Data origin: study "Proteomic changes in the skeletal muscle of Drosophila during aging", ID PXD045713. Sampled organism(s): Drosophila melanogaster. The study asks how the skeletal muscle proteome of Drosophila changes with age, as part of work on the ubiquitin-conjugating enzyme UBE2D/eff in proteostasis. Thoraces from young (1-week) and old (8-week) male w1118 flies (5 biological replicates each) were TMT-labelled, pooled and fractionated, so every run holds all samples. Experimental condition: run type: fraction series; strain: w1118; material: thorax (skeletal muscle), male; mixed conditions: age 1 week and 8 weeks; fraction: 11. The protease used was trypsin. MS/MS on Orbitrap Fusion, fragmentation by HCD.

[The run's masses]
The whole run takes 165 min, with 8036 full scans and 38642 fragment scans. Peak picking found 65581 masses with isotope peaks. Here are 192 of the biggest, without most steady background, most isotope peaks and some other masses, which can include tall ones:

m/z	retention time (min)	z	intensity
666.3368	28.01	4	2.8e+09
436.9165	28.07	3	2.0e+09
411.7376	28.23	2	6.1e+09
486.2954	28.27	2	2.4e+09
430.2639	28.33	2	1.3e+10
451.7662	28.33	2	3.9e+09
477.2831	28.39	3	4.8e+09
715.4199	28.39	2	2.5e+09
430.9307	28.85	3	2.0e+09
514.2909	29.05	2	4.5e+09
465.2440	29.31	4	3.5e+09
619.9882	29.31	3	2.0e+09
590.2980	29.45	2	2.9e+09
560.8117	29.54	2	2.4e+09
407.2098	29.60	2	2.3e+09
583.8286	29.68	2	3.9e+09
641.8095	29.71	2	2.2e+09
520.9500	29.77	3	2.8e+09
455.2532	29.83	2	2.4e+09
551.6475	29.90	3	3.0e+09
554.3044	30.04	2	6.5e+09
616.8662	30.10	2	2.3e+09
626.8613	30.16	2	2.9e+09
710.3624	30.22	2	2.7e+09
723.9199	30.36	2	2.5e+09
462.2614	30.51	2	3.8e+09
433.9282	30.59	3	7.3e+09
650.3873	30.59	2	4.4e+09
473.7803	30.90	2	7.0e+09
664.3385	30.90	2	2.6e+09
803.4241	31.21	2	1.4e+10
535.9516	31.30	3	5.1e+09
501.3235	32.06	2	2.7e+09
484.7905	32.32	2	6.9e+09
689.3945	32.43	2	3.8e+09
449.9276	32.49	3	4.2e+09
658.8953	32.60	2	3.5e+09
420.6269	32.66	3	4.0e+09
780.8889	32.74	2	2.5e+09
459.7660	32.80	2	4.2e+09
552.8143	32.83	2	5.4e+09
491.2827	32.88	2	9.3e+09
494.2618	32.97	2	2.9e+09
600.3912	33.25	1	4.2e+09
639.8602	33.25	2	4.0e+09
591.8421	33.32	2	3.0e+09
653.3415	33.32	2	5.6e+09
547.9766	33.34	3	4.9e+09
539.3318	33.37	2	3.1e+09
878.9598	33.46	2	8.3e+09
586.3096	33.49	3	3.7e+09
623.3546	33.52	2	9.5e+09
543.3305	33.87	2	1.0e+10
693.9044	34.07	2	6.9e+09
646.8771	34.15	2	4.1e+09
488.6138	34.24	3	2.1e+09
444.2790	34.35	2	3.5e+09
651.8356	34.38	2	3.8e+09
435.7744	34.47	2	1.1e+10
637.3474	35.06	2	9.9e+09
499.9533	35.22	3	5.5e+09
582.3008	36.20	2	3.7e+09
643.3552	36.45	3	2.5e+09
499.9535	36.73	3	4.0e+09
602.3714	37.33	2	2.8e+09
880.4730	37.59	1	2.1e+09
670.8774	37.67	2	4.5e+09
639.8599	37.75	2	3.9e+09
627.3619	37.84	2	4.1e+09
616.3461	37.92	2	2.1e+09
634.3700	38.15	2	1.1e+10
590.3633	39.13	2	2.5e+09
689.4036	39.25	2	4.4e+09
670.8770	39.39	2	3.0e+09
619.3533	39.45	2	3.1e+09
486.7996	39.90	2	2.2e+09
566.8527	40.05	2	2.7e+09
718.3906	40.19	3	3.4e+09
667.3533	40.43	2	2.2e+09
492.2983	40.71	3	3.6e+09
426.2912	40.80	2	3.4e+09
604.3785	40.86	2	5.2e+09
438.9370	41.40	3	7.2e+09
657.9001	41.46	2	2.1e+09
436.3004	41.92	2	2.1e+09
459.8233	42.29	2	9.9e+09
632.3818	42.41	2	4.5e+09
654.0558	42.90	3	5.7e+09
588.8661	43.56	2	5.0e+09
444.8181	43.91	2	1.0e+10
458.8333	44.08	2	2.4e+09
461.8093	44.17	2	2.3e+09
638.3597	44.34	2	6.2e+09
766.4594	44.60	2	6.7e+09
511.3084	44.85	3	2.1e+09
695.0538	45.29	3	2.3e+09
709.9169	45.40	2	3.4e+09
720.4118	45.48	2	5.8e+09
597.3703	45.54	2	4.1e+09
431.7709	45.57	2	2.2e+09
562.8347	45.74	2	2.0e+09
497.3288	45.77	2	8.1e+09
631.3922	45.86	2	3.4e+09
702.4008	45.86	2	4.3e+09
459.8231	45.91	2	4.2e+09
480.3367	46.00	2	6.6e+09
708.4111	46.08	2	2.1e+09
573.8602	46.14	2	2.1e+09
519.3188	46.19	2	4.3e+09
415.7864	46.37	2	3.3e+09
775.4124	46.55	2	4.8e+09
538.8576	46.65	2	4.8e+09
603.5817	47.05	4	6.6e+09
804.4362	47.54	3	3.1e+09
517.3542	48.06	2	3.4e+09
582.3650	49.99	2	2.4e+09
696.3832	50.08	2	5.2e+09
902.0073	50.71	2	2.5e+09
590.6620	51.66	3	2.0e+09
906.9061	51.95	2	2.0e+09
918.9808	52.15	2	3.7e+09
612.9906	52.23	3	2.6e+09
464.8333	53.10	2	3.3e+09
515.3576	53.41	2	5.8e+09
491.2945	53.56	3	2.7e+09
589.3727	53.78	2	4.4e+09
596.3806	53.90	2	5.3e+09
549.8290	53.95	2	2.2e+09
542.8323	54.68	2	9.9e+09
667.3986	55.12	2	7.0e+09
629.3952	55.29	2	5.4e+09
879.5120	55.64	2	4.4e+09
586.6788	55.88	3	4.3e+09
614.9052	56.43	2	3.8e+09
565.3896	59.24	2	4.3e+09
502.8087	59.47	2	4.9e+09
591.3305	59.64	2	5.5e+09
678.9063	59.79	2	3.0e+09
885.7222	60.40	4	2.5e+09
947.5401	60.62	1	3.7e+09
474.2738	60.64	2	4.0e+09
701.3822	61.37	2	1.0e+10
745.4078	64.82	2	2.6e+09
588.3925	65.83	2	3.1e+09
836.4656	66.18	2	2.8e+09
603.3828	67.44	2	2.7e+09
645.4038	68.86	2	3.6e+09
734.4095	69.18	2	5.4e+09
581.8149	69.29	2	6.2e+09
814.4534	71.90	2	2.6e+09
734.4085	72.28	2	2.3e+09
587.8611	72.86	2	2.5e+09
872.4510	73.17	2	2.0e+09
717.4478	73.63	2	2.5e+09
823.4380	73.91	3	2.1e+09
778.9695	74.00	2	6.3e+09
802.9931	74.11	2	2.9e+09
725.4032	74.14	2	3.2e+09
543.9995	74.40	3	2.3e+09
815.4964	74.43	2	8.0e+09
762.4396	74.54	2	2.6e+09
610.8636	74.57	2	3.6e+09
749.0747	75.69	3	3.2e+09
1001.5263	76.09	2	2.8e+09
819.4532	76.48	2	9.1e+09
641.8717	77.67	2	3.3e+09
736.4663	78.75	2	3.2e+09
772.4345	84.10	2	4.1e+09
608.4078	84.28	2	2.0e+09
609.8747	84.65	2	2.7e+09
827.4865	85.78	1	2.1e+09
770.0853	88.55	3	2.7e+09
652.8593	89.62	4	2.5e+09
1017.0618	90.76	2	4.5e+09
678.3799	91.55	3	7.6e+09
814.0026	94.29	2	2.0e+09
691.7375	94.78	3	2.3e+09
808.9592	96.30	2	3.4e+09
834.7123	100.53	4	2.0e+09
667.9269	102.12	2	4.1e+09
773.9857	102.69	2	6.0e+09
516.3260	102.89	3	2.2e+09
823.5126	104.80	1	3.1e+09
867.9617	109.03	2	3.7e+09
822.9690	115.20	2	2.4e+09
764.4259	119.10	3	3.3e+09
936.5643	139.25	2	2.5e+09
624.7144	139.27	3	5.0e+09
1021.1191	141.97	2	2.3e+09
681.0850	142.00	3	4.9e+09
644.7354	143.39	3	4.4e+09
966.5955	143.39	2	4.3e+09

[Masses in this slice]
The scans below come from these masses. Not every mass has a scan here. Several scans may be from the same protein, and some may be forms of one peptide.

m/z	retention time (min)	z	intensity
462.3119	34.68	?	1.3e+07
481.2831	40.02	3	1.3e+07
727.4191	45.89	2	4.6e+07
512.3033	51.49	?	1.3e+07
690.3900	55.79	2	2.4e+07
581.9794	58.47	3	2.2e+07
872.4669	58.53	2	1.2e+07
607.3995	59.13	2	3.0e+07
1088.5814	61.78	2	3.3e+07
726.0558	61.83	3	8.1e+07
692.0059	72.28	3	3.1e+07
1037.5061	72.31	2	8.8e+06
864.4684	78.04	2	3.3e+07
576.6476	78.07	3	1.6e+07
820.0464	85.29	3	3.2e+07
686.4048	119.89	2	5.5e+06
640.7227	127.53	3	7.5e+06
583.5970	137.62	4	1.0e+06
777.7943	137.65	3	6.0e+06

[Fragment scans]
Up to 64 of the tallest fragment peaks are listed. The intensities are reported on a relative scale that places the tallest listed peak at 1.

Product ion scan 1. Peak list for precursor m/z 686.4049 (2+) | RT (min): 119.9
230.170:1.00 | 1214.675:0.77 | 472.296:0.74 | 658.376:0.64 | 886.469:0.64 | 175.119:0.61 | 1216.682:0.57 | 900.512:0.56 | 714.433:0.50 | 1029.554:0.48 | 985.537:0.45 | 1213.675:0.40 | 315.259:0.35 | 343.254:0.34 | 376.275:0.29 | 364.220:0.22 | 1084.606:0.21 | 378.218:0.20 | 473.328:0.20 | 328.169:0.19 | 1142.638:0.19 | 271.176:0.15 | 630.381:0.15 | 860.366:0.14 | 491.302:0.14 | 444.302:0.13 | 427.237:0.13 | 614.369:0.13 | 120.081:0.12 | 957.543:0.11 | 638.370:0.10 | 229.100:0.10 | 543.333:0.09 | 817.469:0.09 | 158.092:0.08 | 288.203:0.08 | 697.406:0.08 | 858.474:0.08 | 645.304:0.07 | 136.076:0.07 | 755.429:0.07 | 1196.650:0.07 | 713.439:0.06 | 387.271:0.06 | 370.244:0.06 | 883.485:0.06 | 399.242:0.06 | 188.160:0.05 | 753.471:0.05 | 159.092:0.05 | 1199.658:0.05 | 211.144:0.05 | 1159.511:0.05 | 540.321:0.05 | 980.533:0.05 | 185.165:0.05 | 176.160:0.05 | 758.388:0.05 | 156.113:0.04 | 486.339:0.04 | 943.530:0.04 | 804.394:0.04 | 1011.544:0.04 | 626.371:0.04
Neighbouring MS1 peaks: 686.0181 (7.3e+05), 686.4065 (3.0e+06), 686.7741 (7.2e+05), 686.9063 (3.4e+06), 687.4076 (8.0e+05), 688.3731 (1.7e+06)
Assignments: 175.119 is y1, 288.203 is y2, 387.271 is y3, 486.339 is y4, 714.433 is y6, 900.512 is y7, 1029.554 is y8, 343.254 is b1, 472.296 is b2, 658.376 is b3, 755.429 is b4, 886.469 is b5, 985.537 is b6, 1084.606 is b7, 158.092 is y1-NH3, 271.176 is y2-NH3, 370.244 is y3-NH3, 697.406 is y6-NH3, 883.485 is y7-NH3, 1011.544 is y8-H2O, 315.259 is a1, 444.302 is a2, 630.381 is a3, 858.474 is a5, 957.543 is a6, 229.100 is int PM, 328.169 is int PMV, 427.237 is int PMVV, 540.321 is int PMVVL, 159.092 is imm(W), 230.170 is tag ion
Peptide call: [+229.1629]-IEWPMVVLR (99%)

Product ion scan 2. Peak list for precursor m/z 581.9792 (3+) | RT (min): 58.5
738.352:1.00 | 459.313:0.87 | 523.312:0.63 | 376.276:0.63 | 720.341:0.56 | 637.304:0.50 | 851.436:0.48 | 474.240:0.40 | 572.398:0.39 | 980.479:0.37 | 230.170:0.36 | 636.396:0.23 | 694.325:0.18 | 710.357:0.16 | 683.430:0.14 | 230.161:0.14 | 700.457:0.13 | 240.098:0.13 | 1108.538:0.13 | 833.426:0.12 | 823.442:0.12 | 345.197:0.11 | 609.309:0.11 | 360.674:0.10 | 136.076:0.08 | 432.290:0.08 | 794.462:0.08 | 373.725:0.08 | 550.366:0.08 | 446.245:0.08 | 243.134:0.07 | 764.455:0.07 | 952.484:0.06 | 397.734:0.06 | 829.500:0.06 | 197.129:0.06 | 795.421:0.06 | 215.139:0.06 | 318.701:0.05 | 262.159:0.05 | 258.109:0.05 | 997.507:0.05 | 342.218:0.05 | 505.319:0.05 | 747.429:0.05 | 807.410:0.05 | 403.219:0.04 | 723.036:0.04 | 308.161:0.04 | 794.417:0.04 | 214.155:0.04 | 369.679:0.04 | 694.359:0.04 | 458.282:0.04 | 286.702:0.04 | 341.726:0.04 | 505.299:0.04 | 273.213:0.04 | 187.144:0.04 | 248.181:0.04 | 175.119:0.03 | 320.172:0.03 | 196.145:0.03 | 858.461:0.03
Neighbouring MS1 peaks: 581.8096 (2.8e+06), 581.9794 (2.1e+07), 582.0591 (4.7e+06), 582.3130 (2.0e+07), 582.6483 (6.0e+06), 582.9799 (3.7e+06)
Assignments: 376.276 is y1, 523.312 is y2, 262.159 is y2 2+, 636.396 is y3, 318.701 is y3 2+, 764.455 is y4, 345.197 is b1, 474.240 is b2, 637.304 is b3, 738.352 is b4, 851.436 is b5, 980.479 is b6, 1108.538 is b7, 459.313 is y2-CH4SO, 505.299 is y2-H2O, 230.161 is y2-CH4SO 2+, 572.398 is y3-CH4SO, 286.702 is y3-CH4SO 2+, 700.457 is y4-CH4SO, 747.429 is y4-NH3, 829.500 is y5-CH4SO, 720.341 is b4-H2O, 833.426 is b5-H2O, 446.245 is a2, 609.309 is a3, 710.357 is a4, 823.442 is a5, 952.484 is a6, 187.144 is int TL-CO, 197.129 is int TL-H2O, 215.139 is int TL, 240.098 is int EQ-H2O, 243.134 is int LE, 258.109 is int EQ, 136.076 is imm(Y), 230.170 is tag ion
Peptide call: [+229.1629]-DEYTLEQIM[+15.9949]K[+229.1629] (99%)

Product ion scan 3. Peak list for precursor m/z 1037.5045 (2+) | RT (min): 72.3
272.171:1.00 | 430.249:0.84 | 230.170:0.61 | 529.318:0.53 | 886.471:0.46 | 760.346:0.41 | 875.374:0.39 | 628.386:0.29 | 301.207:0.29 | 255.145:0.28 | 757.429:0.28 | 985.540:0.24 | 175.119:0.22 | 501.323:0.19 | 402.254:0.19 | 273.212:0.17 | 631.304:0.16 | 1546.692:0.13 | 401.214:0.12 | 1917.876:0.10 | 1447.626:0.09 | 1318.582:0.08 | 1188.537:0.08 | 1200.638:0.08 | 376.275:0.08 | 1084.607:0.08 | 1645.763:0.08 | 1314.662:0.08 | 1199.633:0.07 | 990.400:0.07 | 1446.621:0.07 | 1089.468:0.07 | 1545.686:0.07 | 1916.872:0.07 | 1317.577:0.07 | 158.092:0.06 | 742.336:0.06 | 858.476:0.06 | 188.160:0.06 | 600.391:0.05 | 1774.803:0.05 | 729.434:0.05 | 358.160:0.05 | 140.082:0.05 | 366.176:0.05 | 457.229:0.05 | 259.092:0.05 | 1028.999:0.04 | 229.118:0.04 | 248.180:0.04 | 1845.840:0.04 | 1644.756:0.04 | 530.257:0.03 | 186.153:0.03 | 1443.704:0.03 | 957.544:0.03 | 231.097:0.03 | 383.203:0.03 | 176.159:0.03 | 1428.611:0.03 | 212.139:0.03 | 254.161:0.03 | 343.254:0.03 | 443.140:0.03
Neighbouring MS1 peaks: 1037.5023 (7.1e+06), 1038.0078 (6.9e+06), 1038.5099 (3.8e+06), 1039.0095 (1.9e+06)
Assignments: 175.119 is y1, 272.171 is y2, 401.214 is y3, 530.257 is y4, 631.304 is y5, 760.346 is y6, 875.374 is y7, 990.400 is y8, 1089.468 is y9, 1188.537 is y10, 1317.577 is y11, 1446.621 is y12, 1545.686 is y13, 1644.756 is y14, 301.207 is b1, 430.249 is b2, 529.318 is b3, 628.386 is b4, 757.429 is b5, 886.471 is b6, 985.540 is b7, 1084.607 is b8, 1199.633 is b9, 1314.662 is b10, 1443.704 is b11, 158.092 is y1-NH3, 254.161 is y2-H2O, 255.145 is y2-NH3, 383.203 is y3-H2O, 742.336 is y6-H2O, 1428.611 is y12-H2O, 273.212 is a1, 402.254 is a2, 501.323 is a3, 600.391 is a4, 729.434 is a5, 858.476 is a6, 957.544 is a7, 1028.999 is p-NH3 2+, 229.118 is int EV, 231.097 is int ET, 259.092 is int EE, 358.160 is int VEE, 457.229 is int EVVE, 230.170 is tag ion, 1200.638 is b9 isotope, 1318.582 is y11 isotope, 1447.626 is y12 isotope
Peptide call: [+229.1629]-AEVVEEVVDDETEEPR (99%)

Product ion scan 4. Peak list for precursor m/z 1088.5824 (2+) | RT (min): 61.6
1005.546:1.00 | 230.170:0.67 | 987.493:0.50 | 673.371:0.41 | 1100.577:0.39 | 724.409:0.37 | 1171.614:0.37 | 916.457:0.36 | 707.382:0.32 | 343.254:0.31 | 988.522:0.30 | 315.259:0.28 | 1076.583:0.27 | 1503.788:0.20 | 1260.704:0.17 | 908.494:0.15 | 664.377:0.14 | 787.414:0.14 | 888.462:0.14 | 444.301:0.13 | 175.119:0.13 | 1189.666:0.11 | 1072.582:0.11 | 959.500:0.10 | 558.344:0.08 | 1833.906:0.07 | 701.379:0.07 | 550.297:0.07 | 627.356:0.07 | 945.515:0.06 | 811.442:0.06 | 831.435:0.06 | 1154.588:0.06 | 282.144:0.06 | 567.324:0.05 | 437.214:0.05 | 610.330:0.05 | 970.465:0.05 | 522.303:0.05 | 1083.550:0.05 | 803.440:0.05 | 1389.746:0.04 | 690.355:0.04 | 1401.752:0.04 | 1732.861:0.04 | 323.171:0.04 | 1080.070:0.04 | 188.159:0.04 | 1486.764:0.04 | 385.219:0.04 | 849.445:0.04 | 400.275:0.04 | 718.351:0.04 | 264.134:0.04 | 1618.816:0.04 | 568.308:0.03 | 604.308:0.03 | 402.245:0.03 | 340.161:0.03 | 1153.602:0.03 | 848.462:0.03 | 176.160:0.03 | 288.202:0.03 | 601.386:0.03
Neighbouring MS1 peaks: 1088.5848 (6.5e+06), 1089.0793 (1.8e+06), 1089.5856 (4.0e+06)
Assignments: 175.119 is y1, 288.202 is y2, 402.245 is y3, 627.356 is y5, 724.409 is y6, 811.442 is y7, 908.494 is y8, 1005.546 is y9, 1076.583 is y10, 1189.666 is y11, 1260.704 is y12, 1389.746 is y13, 1503.788 is y14, 1618.816 is y15, 1732.861 is y16, 1833.906 is y17, 343.254 is b1, 444.301 is b2, 558.344 is b3, 673.371 is b4, 787.414 is b5, 916.457 is b6, 987.493 is b7, 1100.577 is b8, 1171.614 is b9, 385.219 is y3-NH3, 610.330 is y5-NH3, 707.382 is y6-NH3, 988.522 is y9-NH3, 1486.764 is y14-NH3, 970.465 is b7-NH3, 1083.550 is b8-NH3, 1153.602 is b9-H2O, 1154.588 is b9-NH3, 315.259 is a1, 888.462 is a6, 959.500 is a7, 1072.582 is a8, 1080.070 is p-NH3 2+, 264.134 is int PPS-H2O, 282.144 is int PPS, 323.171 is int PPQ, 340.161 is int PQN, 437.214 is int PPQN, 550.297 is int PPQNL, 604.308 is int PPSPPQ, 230.170 is tag ion
Peptide call: [+229.1629]-ITNDNEALAPPSPPQNLR (99%)

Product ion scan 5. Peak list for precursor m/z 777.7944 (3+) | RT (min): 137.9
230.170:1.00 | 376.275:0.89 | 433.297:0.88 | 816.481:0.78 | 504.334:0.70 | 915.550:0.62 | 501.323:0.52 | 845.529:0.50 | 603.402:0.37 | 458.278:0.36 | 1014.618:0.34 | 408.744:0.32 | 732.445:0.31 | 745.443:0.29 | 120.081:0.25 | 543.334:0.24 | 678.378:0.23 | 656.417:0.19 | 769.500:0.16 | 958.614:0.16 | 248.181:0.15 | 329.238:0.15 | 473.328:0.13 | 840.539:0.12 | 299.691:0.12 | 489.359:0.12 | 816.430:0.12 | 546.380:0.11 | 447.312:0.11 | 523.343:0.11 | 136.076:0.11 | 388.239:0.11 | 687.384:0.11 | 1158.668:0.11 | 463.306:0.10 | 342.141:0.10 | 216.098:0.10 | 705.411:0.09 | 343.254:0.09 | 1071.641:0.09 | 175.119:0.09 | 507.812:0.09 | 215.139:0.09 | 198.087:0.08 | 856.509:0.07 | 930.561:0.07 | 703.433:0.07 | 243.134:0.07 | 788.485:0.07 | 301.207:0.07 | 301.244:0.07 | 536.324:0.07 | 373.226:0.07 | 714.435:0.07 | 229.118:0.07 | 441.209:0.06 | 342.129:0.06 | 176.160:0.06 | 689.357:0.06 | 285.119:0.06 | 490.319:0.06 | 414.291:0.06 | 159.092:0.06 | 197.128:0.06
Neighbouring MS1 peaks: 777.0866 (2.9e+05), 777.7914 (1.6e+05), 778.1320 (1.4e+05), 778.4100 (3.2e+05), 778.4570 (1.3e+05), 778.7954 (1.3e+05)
Assignments: 376.275 is y1, 433.297 is y2, 504.334 is y3, 603.402 is y4, 732.445 is y5, 845.529 is y6, 958.614 is y7, 301.207 is b1, 388.239 is b2, 501.323 is b3, 745.443 is b5, 816.481 is b6, 915.550 is b7, 1014.618 is b8, 1071.641 is b9, 1158.668 is b10, 714.435 is y5-H2O, 473.328 is a3, 788.485 is a6, 197.128 is int TI-H2O, 198.087 is int NT-H2O, 215.139 is int TI, 216.098 is int NT, 229.118 is int EV, 243.134 is int LE, 120.081 is imm(F), 230.170 is tag ion
Peptide call: [+229.1629]-ASIPFAVVGSNTILEVAGK[+229.1629] (99%)

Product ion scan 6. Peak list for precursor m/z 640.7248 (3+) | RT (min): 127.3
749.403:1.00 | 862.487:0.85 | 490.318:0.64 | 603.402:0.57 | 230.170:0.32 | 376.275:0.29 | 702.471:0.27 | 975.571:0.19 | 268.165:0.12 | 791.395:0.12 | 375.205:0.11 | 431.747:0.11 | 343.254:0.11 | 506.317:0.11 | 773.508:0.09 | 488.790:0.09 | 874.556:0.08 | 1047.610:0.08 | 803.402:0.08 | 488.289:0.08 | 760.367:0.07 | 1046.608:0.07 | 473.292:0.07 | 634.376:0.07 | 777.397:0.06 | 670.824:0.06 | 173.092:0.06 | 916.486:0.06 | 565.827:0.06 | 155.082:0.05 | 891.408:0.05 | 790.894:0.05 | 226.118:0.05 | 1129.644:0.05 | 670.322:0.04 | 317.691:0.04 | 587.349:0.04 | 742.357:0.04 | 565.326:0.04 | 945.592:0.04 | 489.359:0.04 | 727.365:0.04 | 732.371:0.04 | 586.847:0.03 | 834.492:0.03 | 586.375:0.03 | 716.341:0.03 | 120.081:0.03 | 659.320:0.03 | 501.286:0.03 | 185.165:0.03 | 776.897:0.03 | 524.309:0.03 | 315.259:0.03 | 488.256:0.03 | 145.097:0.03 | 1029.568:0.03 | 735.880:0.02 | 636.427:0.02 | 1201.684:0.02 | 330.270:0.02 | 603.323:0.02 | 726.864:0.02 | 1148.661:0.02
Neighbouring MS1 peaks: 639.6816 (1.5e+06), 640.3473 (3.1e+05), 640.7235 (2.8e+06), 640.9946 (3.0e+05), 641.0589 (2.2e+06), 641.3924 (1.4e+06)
Assignments: 376.275 is y1, 490.318 is y2, 603.402 is y3, 702.471 is y4, 773.508 is y5, 874.556 is y6, 945.592 is y7, 343.254 is b1, 506.317 is b2, 634.376 is b3, 749.403 is b4, 862.487 is b5, 975.571 is b6, 1046.608 is b7, 732.371 is b4-NH3, 1129.644 is b8-H2O, 315.259 is a1, 834.492 is a5, 145.097 is int AT-CO, 155.082 is int AT-H2O, 173.092 is int AT, 230.170 is tag ion, 1047.610 is b7 isotope
Peptide call: [+229.1629]-IYQDLLATAVLNK[+229.1629] (99%)

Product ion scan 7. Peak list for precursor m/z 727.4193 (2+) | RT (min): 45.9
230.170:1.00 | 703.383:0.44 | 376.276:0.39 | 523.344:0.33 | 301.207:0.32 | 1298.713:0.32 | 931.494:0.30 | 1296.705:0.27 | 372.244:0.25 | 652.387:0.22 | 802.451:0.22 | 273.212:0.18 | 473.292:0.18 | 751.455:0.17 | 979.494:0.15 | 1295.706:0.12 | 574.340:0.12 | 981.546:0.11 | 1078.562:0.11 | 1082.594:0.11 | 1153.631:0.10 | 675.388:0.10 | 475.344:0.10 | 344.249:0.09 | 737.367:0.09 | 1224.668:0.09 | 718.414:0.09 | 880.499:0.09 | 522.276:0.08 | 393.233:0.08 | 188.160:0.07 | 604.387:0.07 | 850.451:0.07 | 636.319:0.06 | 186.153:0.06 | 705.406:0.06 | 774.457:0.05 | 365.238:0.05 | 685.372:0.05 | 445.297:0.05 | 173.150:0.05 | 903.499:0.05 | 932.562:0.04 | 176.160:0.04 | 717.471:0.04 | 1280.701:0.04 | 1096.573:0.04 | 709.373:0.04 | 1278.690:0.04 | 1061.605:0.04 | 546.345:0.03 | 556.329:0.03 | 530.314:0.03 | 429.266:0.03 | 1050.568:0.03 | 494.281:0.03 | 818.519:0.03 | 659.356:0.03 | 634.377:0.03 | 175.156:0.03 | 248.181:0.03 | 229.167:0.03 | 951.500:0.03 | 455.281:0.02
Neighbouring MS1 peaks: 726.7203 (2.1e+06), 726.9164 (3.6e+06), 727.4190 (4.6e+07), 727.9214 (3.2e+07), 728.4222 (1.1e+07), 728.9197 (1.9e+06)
Assignments: 376.276 is y1, 475.344 is y2, 604.387 is y3, 717.471 is y4, 818.519 is y5, 932.562 is y6, 1061.605 is y7, 393.233 is b1, 522.276 is b2, 636.319 is b3, 737.367 is b4, 850.451 is b5, 979.494 is b6, 1078.562 is b7, 365.238 is a1, 494.281 is a2, 709.373 is a4, 951.500 is a6, 1050.568 is a7, 718.414 is p-H2O 2+, 230.170 is tag ion
Peptide call: [+229.1629]-YENTLEVK[+229.1629] (99%)

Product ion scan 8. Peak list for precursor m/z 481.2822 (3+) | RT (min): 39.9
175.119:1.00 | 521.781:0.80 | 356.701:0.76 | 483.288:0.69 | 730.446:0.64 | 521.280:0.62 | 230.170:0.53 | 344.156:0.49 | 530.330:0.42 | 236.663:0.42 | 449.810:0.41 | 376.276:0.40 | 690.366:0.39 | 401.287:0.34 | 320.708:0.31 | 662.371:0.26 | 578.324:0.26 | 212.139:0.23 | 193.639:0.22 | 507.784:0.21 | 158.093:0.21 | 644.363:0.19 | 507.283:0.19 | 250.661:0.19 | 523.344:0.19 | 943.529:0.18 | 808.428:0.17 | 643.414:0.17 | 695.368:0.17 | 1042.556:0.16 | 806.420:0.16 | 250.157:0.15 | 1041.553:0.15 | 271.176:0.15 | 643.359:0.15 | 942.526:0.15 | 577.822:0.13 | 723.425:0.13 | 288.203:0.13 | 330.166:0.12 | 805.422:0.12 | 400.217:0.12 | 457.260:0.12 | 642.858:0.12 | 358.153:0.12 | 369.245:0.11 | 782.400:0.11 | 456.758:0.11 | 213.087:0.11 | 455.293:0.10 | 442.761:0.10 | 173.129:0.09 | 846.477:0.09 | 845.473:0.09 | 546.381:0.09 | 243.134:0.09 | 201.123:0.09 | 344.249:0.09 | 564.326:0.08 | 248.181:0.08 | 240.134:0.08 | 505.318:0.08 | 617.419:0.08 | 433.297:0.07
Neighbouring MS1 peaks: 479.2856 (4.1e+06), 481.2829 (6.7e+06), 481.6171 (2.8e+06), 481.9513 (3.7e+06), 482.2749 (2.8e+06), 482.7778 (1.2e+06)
Assignments: 175.119 is y1, 288.203 is y2, 401.287 is y3, 530.330 is y4, 643.414 is y5, 730.446 is y6, 845.473 is y7, 942.526 is y8, 193.639 is b1 2+, 250.661 is b2 2+, 356.701 is b4 2+, 400.217 is b5 2+, 456.758 is b6 2+, 1041.553 is b7, 521.280 is b7 2+, 577.822 is b8 2+, 158.093 is y1-NH3, 271.176 is y2-NH3, 483.288 is b2-NH3, 695.368 is b4-NH3, 782.400 is b5-NH3, 173.129 is int SL-CO, 201.123 is int SL, 213.087 is int PD, 243.134 is int LE, 330.166 is int SLE, 230.170 is tag ion, 457.260 is b6 2+ isotope, 521.781 is b7 2+ isotope, 846.477 is y7 isotope, 1042.556 is b7 isotope
Peptide call: [+229.1629]-RNPDSLELIR (99%)

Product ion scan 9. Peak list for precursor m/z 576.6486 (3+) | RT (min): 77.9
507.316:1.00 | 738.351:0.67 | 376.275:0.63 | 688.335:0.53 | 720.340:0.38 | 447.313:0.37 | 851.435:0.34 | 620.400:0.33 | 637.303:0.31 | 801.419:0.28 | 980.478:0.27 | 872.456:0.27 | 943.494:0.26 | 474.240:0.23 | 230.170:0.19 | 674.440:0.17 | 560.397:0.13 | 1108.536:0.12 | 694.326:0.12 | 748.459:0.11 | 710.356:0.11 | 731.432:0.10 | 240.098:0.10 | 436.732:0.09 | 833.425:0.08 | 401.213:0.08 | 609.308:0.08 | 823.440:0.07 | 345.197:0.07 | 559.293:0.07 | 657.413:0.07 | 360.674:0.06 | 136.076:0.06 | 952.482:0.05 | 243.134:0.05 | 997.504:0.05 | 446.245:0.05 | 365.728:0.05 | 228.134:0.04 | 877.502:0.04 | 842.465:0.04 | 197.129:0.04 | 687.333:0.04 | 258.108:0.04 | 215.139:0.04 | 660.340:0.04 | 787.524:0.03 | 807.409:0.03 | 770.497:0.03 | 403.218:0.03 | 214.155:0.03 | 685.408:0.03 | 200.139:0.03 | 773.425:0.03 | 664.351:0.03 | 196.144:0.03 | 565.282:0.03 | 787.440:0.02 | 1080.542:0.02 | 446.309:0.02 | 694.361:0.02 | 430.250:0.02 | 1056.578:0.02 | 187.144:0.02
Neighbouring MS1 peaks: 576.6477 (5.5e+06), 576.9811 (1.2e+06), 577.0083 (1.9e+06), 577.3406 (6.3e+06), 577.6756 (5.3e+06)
Compared with scan 2, the neutral mass is about 15.99 Da lighter. The peaks in common include that scan's b1, b2, b3, b4, b5, b6, b7 and y1. Moved by the same mass: that scan's y2 to 507.316, y3 to 620.400, y4 to 748.459.
Assignments: 376.275 is y1, 507.316 is y2, 620.400 is y3, 748.459 is y4, 877.502 is y5, 345.197 is b1, 474.240 is b2, 637.303 is b3, 738.351 is b4, 851.435 is b5, 980.478 is b6, 1108.536 is b7, 731.432 is y4-NH3, 430.250 is y5-H2O 2+, 720.340 is b4-H2O, 833.425 is b5-H2O, 446.245 is a2, 609.308 is a3, 710.356 is a4, 823.440 is a5, 952.482 is a6, 1080.542 is a7, 187.144 is int TL-CO, 197.129 is int TL-H2O, 215.139 is int TL, 240.098 is int EQ-H2O, 243.134 is int LE, 258.108 is int EQ, 136.076 is imm(Y), 230.170 is tag ion
Peptide call: [+229.1629]-DEYTLEQIMK[+229.1629] (99%)

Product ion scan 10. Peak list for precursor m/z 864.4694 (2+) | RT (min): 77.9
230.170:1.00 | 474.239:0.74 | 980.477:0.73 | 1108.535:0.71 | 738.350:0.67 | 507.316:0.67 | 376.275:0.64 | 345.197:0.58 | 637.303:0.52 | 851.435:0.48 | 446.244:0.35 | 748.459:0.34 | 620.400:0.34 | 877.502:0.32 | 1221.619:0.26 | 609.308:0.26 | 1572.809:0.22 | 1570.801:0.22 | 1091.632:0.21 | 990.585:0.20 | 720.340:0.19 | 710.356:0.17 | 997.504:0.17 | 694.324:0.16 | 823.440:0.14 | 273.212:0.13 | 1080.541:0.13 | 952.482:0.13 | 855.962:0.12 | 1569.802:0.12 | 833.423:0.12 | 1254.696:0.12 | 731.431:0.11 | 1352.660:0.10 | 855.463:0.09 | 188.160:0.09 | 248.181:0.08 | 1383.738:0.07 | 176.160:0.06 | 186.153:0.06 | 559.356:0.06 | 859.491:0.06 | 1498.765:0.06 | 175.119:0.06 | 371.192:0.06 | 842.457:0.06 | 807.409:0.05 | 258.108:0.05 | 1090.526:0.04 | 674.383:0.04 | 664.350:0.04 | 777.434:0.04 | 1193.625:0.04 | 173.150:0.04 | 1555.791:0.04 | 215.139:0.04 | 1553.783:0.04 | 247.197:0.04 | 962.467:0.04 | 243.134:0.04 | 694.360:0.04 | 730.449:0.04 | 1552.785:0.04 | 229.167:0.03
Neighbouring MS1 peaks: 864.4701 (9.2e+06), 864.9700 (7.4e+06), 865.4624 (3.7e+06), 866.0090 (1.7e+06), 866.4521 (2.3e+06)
Same neutral mass as scan 9, in a different charge state and at about the same time. The peaks in common include that scan's b5, b6, b7, y1, y2, y3, y4 and y5.
Assignments: 376.275 is y1, 507.316 is y2, 620.400 is y3, 748.459 is y4, 877.502 is y5, 990.585 is y6, 1091.632 is y7, 1254.696 is y8, 1383.738 is y9, 345.197 is b1, 474.239 is b2, 637.303 is b3, 738.350 is b4, 851.435 is b5, 980.477 is b6, 1108.535 is b7, 1221.619 is b8, 1352.660 is b9, 730.449 is y4-H2O, 731.431 is y4-NH3, 859.491 is y5-H2O, 720.340 is b4-H2O, 833.423 is b5-H2O, 962.467 is b6-H2O, 1090.526 is b7-H2O, 446.244 is a2, 609.308 is a3, 710.356 is a4, 823.440 is a5, 952.482 is a6, 1080.541 is a7, 1193.625 is a8, 855.463 is p-H2O 2+, 855.962 is p-NH3 2+, 215.139 is int TL, 243.134 is int LE, 258.108 is int EQ, 371.192 is int LEQ, 230.170 is tag ion
Peptide call: [+229.1629]-DEYTLEQIMK[+229.1629] (99%)

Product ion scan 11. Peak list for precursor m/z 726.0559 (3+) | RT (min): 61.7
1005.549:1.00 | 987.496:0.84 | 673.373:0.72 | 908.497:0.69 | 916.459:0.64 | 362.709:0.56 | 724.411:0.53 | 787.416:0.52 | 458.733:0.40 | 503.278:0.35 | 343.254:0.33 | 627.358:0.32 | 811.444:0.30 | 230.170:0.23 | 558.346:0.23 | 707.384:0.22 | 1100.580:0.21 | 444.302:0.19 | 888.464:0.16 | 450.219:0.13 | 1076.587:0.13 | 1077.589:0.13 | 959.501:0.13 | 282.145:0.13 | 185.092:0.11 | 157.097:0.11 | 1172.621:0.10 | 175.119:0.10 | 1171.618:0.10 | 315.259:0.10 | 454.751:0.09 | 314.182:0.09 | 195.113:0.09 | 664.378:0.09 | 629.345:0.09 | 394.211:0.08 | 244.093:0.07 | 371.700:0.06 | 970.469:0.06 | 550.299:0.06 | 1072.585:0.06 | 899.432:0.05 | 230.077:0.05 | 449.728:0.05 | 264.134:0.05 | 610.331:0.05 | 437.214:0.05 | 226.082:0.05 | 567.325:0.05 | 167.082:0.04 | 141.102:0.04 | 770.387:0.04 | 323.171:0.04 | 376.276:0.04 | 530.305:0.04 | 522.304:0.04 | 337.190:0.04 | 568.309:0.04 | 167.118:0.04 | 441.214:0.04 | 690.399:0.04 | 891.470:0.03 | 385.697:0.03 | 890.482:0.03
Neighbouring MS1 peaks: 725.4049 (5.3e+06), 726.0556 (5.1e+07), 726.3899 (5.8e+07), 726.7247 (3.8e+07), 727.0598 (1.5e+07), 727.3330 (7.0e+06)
The same neutral mass as scan 4, at another charge and at about the same time. Shared peaks include that scan's b9, y1, y5, y6, y7, y8, y9 and y10.
Assignments: 175.119 is y1, 530.305 is y4, 627.358 is y5, 314.182 is y5 2+, 724.411 is y6, 362.709 is y6 2+, 811.444 is y7, 908.497 is y8, 454.751 is y8 2+, 1005.549 is y9, 503.278 is y9 2+, 1076.587 is y10, 343.254 is b1, 444.302 is b2, 558.346 is b3, 673.373 is b4, 787.416 is b5, 916.459 is b6, 987.496 is b7, 1100.580 is b8, 1171.618 is b9, 610.331 is y5-NH3, 707.384 is y6-NH3, 890.482 is y8-H2O, 891.470 is y8-NH3, 770.387 is b5-NH3, 899.432 is b6-NH3, 970.469 is b7-NH3, 315.259 is a1, 888.464 is a6, 959.501 is a7, 1072.585 is a8, 157.097 is int PS-CO, 167.082 is int PS-H2O, 167.118 is int PP-CO, 185.092 is int PS, 195.113 is int PP, 226.082 is int NE-H2O, 230.077 is int ND, 244.093 is int NE, 264.134 is int PPS-H2O, 282.145 is int PPS, 323.171 is int PPQ, 437.214 is int PPQN, 550.299 is int PPQNL, 230.170 is tag ion, 1077.589 is y10 isotope, 1172.621 is b9 isotope
Peptide call: [+229.1629]-ITNDNEALAPPSPPQNLR (99%)

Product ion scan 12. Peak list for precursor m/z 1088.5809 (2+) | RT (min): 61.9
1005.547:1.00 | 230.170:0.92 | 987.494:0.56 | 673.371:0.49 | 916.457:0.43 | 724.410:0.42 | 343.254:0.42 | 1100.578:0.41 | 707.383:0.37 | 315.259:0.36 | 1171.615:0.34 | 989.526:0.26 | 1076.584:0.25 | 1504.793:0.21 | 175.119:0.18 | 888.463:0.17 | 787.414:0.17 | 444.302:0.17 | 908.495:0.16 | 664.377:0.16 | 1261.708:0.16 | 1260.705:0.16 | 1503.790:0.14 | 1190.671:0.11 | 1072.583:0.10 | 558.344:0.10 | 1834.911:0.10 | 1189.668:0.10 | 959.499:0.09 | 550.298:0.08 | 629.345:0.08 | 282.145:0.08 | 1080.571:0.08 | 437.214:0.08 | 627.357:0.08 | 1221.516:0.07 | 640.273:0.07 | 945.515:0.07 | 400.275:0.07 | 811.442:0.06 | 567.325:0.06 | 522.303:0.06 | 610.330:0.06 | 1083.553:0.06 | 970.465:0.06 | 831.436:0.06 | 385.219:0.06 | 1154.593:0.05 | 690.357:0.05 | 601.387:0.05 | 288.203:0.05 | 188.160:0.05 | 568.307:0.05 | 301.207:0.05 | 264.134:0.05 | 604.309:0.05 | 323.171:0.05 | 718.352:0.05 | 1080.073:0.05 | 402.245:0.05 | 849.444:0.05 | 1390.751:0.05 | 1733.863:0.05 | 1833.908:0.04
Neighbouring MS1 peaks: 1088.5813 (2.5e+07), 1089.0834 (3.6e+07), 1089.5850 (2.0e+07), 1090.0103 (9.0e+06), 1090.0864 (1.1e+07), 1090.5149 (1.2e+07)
Same neutral mass as scan 11, in a different charge state and at about the same time. The peaks in common include scan 11's b9, y1, y5, y6, y7, y8, y9 and y10.
Assignments: 175.119 is y1, 288.203 is y2, 402.245 is y3, 627.357 is y5, 724.410 is y6, 811.442 is y7, 908.495 is y8, 1005.547 is y9, 1076.584 is y10, 1189.668 is y11, 1260.705 is y12, 1503.790 is y14, 1833.908 is y17, 343.254 is b1, 444.302 is b2, 558.344 is b3, 673.371 is b4, 787.414 is b5, 916.457 is b6, 987.494 is b7, 1100.578 is b8, 1171.615 is b9, 385.219 is y3-NH3, 610.330 is y5-NH3, 707.383 is y6-NH3, 970.465 is b7-NH3, 1083.553 is b8-NH3, 1154.593 is b9-NH3, 315.259 is a1, 888.463 is a6, 959.499 is a7, 1072.583 is a8, 1080.073 is p-NH3 2+, 264.134 is int PPS-H2O, 282.145 is int PPS, 323.171 is int PPQ, 437.214 is int PPQN, 550.298 is int PPQNL, 604.309 is int PPSPPQ, 230.170 is tag ion, 1080.571 is p-NH3 2+ isotope, 1190.671 is y11 isotope, 1261.708 is y12 isotope, 1504.793 is y14 isotope
Peptide call: [+229.1629]-ITNDNEALAPPSPPQNLR (99%)

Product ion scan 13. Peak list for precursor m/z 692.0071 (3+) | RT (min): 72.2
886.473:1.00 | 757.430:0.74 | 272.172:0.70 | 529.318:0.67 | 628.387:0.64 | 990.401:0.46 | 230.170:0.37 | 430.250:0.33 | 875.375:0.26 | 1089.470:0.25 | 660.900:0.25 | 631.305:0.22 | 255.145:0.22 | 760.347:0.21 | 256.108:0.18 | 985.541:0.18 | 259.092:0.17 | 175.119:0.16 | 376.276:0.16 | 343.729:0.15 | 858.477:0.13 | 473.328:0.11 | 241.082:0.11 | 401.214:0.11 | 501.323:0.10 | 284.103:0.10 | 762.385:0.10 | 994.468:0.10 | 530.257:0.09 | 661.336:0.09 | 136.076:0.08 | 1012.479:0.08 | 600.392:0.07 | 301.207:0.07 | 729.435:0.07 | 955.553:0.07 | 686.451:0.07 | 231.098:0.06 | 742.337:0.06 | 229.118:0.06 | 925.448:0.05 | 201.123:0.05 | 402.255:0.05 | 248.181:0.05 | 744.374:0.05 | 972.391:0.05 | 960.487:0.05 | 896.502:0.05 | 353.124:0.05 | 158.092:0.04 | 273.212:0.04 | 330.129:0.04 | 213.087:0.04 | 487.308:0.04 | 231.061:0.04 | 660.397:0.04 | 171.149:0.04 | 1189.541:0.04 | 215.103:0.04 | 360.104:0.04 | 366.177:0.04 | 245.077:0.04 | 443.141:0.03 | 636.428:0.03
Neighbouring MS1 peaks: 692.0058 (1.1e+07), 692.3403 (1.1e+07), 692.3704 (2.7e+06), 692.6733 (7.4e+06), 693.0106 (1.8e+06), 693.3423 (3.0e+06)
The same neutral mass as scan 3, in a different charge state and at about the same time. The peaks in common include that scan's y2, y3, y4, y5, y6, y7, y8 and y9.
Assignments: 175.119 is y1, 272.172 is y2, 401.214 is y3, 530.257 is y4, 631.305 is y5, 760.347 is y6, 875.375 is y7, 990.401 is y8, 1089.470 is y9, 301.207 is b1, 430.250 is b2, 529.318 is b3, 628.387 is b4, 757.430 is b5, 886.473 is b6, 985.541 is b7, 158.092 is y1-NH3, 255.145 is y2-NH3, 742.337 is y6-H2O, 972.391 is y8-H2O, 273.212 is a1, 402.255 is a2, 501.323 is a3, 600.392 is a4, 729.435 is a5, 858.477 is a6, 201.123 is int EV-CO, 213.087 is int ET-H2O, 215.103 is int VD, 229.118 is int EV, 231.061 is int DD, 231.098 is int ET, 241.082 is int EE-H2O, 245.077 is int DE, 259.092 is int EE, 330.129 is int VDD, 360.104 is int DDE, 230.170 is tag ion
Peptide call: [+229.1629]-AEVVEEVVDDETEEPR (99%)

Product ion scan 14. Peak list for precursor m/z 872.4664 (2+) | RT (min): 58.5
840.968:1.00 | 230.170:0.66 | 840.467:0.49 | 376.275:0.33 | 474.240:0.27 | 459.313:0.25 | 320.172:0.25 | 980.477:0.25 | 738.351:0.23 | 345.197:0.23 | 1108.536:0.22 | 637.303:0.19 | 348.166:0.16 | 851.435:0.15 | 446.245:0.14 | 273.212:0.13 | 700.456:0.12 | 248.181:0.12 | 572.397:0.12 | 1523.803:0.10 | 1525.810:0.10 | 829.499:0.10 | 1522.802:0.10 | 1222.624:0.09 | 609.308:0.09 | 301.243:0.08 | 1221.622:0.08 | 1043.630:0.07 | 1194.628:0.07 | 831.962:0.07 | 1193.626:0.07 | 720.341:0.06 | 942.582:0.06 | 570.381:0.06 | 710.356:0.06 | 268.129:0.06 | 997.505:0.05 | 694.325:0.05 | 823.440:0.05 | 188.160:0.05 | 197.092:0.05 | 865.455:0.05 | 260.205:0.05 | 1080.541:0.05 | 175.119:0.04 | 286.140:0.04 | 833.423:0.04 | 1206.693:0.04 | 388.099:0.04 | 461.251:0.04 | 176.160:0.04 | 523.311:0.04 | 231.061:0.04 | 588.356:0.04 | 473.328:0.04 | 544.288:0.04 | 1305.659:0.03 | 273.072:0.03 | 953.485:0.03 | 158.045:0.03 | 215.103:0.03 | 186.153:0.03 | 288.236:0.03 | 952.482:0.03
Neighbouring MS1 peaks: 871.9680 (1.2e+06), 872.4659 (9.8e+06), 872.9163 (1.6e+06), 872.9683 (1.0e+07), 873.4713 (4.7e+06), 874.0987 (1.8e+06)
Same neutral mass as scan 2, at another charge and at about the same time. Shared peaks include scan 2's b2, b3, b4, b5, b6, b7, y1 and y2.
Assignments: 376.275 is y1, 523.311 is y2, 345.197 is b1, 474.240 is b2, 637.303 is b3, 738.351 is b4, 851.435 is b5, 980.477 is b6, 1108.536 is b7, 1221.622 is b8, 459.313 is y2-CH4SO, 572.397 is y3-CH4SO, 700.456 is y4-CH4SO, 829.499 is y5-CH4SO, 942.582 is y6-CH4SO, 1043.630 is y7-CH4SO, 1206.693 is y8-CH4SO, 720.341 is b4-H2O, 833.423 is b5-H2O, 446.245 is a2, 609.308 is a3, 710.356 is a4, 823.440 is a5, 952.482 is a6, 1080.541 is a7, 1193.626 is a8, 840.467 is p-CH4SO 2+, 230.170 is tag ion, 953.485 is a6 isotope, 1194.628 is a8 isotope, 1222.624 is b8 isotope
Peptide call: [+229.1629]-DEYTLEQIM[+15.9949]K[+229.1629] (99%)

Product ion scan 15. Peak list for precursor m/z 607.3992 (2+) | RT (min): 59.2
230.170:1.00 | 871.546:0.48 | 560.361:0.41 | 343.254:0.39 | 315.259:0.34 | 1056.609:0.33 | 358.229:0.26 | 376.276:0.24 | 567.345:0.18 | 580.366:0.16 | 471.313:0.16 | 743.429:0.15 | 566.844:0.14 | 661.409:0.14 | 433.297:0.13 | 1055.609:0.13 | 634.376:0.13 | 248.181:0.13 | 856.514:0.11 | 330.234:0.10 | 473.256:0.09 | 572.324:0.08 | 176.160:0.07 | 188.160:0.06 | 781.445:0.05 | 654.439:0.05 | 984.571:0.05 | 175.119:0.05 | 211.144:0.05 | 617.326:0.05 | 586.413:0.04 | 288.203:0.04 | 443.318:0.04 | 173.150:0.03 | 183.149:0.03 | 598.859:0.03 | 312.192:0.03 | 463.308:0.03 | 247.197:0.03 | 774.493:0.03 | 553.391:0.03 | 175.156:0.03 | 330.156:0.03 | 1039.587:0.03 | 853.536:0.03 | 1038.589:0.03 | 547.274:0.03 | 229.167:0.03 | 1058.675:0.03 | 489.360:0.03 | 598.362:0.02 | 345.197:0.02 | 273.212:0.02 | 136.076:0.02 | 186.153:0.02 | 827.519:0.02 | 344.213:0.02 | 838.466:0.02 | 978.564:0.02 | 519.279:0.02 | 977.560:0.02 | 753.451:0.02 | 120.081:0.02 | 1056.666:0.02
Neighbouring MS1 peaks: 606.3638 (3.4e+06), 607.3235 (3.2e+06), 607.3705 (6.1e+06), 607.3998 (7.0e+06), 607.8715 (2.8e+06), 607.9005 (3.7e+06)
Assignments: 376.276 is y1, 463.308 is y2, 560.361 is y3, 661.409 is y4, 774.493 is y5, 871.546 is y6, 343.254 is b1, 553.391 is b3, 654.439 is b4, 853.536 is y6-H2O, 315.259 is a1, 312.192 is int PLT, 230.170 is tag ion
Peptide call: [+229.1629]-IPLTPSK[+229.1629] (99%)

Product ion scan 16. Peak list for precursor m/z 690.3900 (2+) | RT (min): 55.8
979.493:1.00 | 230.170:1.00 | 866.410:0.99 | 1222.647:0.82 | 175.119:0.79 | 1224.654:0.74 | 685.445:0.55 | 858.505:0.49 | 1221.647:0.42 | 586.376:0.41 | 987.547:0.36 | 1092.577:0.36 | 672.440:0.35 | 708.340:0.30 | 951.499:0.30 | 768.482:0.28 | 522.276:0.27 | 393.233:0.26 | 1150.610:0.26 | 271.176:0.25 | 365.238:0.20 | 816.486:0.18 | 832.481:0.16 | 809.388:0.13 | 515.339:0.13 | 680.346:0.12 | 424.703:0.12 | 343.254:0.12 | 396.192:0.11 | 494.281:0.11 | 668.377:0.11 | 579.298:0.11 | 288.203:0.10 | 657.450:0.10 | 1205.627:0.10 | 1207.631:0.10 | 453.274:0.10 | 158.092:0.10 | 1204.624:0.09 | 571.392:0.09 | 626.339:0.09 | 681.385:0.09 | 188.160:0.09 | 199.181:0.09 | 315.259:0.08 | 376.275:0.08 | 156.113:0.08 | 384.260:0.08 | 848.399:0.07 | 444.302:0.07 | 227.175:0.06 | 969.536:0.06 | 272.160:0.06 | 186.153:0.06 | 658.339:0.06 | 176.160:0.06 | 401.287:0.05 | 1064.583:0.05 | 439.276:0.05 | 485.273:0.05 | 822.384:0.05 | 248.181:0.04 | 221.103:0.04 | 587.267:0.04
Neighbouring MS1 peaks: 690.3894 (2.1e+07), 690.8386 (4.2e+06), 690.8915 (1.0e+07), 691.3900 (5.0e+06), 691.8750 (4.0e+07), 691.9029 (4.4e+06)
Assignments: 175.119 is y1, 288.203 is y2, 401.287 is y3, 571.392 is y5, 672.440 is y6, 858.505 is y8, 987.547 is y9, 494.281 is y9 2+, 393.233 is b1, 522.276 is b2, 579.298 is b3, 708.340 is b4, 809.388 is b5, 866.410 is b6, 979.493 is b7, 1092.577 is b8, 158.092 is y1-NH3, 271.176 is y2-NH3, 384.260 is y3-NH3, 969.536 is y9-H2O, 485.273 is y9-H2O 2+, 848.399 is b6-H2O, 365.238 is a1, 680.346 is a4, 951.499 is a7, 1064.583 is a8, 681.385 is p-H2O 2+, 199.181 is int LI-CO, 227.175 is int LI, 272.160 is int TGL, 230.170 is tag ion
Peptide call: [+229.1629]-YEGETGLIIR (99%)

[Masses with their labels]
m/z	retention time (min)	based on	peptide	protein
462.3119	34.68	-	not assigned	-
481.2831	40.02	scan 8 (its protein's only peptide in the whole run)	[+229.1629]-RNPDSLELIR	Argl (rests on one peptide)
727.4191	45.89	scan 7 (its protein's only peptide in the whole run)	[+229.1629]-YENTLEVK[+229.1629]	ima (rests on one peptide)
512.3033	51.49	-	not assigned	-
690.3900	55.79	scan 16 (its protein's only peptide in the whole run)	[+229.1629]-YEGETGLIIR	Spt5 (rests on one peptide)
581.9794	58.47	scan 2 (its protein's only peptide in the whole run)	[+229.1629]-DEYTLEQIM[+15.9949]K[+229.1629]	propanoyl-CoA C-acyltransferase (Q9VJ44) (rests on one peptide)
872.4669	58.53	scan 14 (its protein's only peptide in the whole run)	[+229.1629]-DEYTLEQIM[+15.9949]K[+229.1629]	propanoyl-CoA C-acyltransferase (Q9VJ44) (rests on one peptide)
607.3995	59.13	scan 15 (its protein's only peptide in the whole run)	[+229.1629]-IPLTPSK[+229.1629]	mip130 (rests on one peptide)
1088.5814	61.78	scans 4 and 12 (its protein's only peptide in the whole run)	[+229.1629]-ITNDNEALAPPSPPQNLR	sls (rests on one peptide)
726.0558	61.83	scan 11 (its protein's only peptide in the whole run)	[+229.1629]-ITNDNEALAPPSPPQNLR	sls (rests on one peptide)
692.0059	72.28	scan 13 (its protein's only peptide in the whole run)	[+229.1629]-AEVVEEVVDDETEEPR	Slik (rests on one peptide)
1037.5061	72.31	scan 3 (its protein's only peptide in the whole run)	[+229.1629]-AEVVEEVVDDETEEPR	Slik (rests on one peptide)
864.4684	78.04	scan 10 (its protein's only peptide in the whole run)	[+229.1629]-DEYTLEQIMK[+229.1629]	propanoyl-CoA C-acyltransferase (Q9VJ44) (rests on one peptide)
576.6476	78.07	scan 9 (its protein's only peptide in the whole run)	[+229.1629]-DEYTLEQIMK[+229.1629]	propanoyl-CoA C-acyltransferase (Q9VJ44) (rests on one peptide)
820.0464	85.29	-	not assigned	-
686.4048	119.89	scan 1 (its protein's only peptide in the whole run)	[+229.1629]-IEWPMVVLR	mbo (rests on one peptide)
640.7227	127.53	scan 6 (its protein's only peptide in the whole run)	[+229.1629]-IYQDLLATAVLNK[+229.1629]	M7BP (rests on one peptide)
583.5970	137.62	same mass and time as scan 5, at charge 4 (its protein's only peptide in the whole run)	[+229.1629]-ASIPFAVVGSNTILEVAGK[+229.1629]	Septin4 (rests on one peptide)
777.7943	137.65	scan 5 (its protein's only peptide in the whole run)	[+229.1629]-ASIPFAVVGSNTILEVAGK[+229.1629]	Septin4 (rests on one peptide)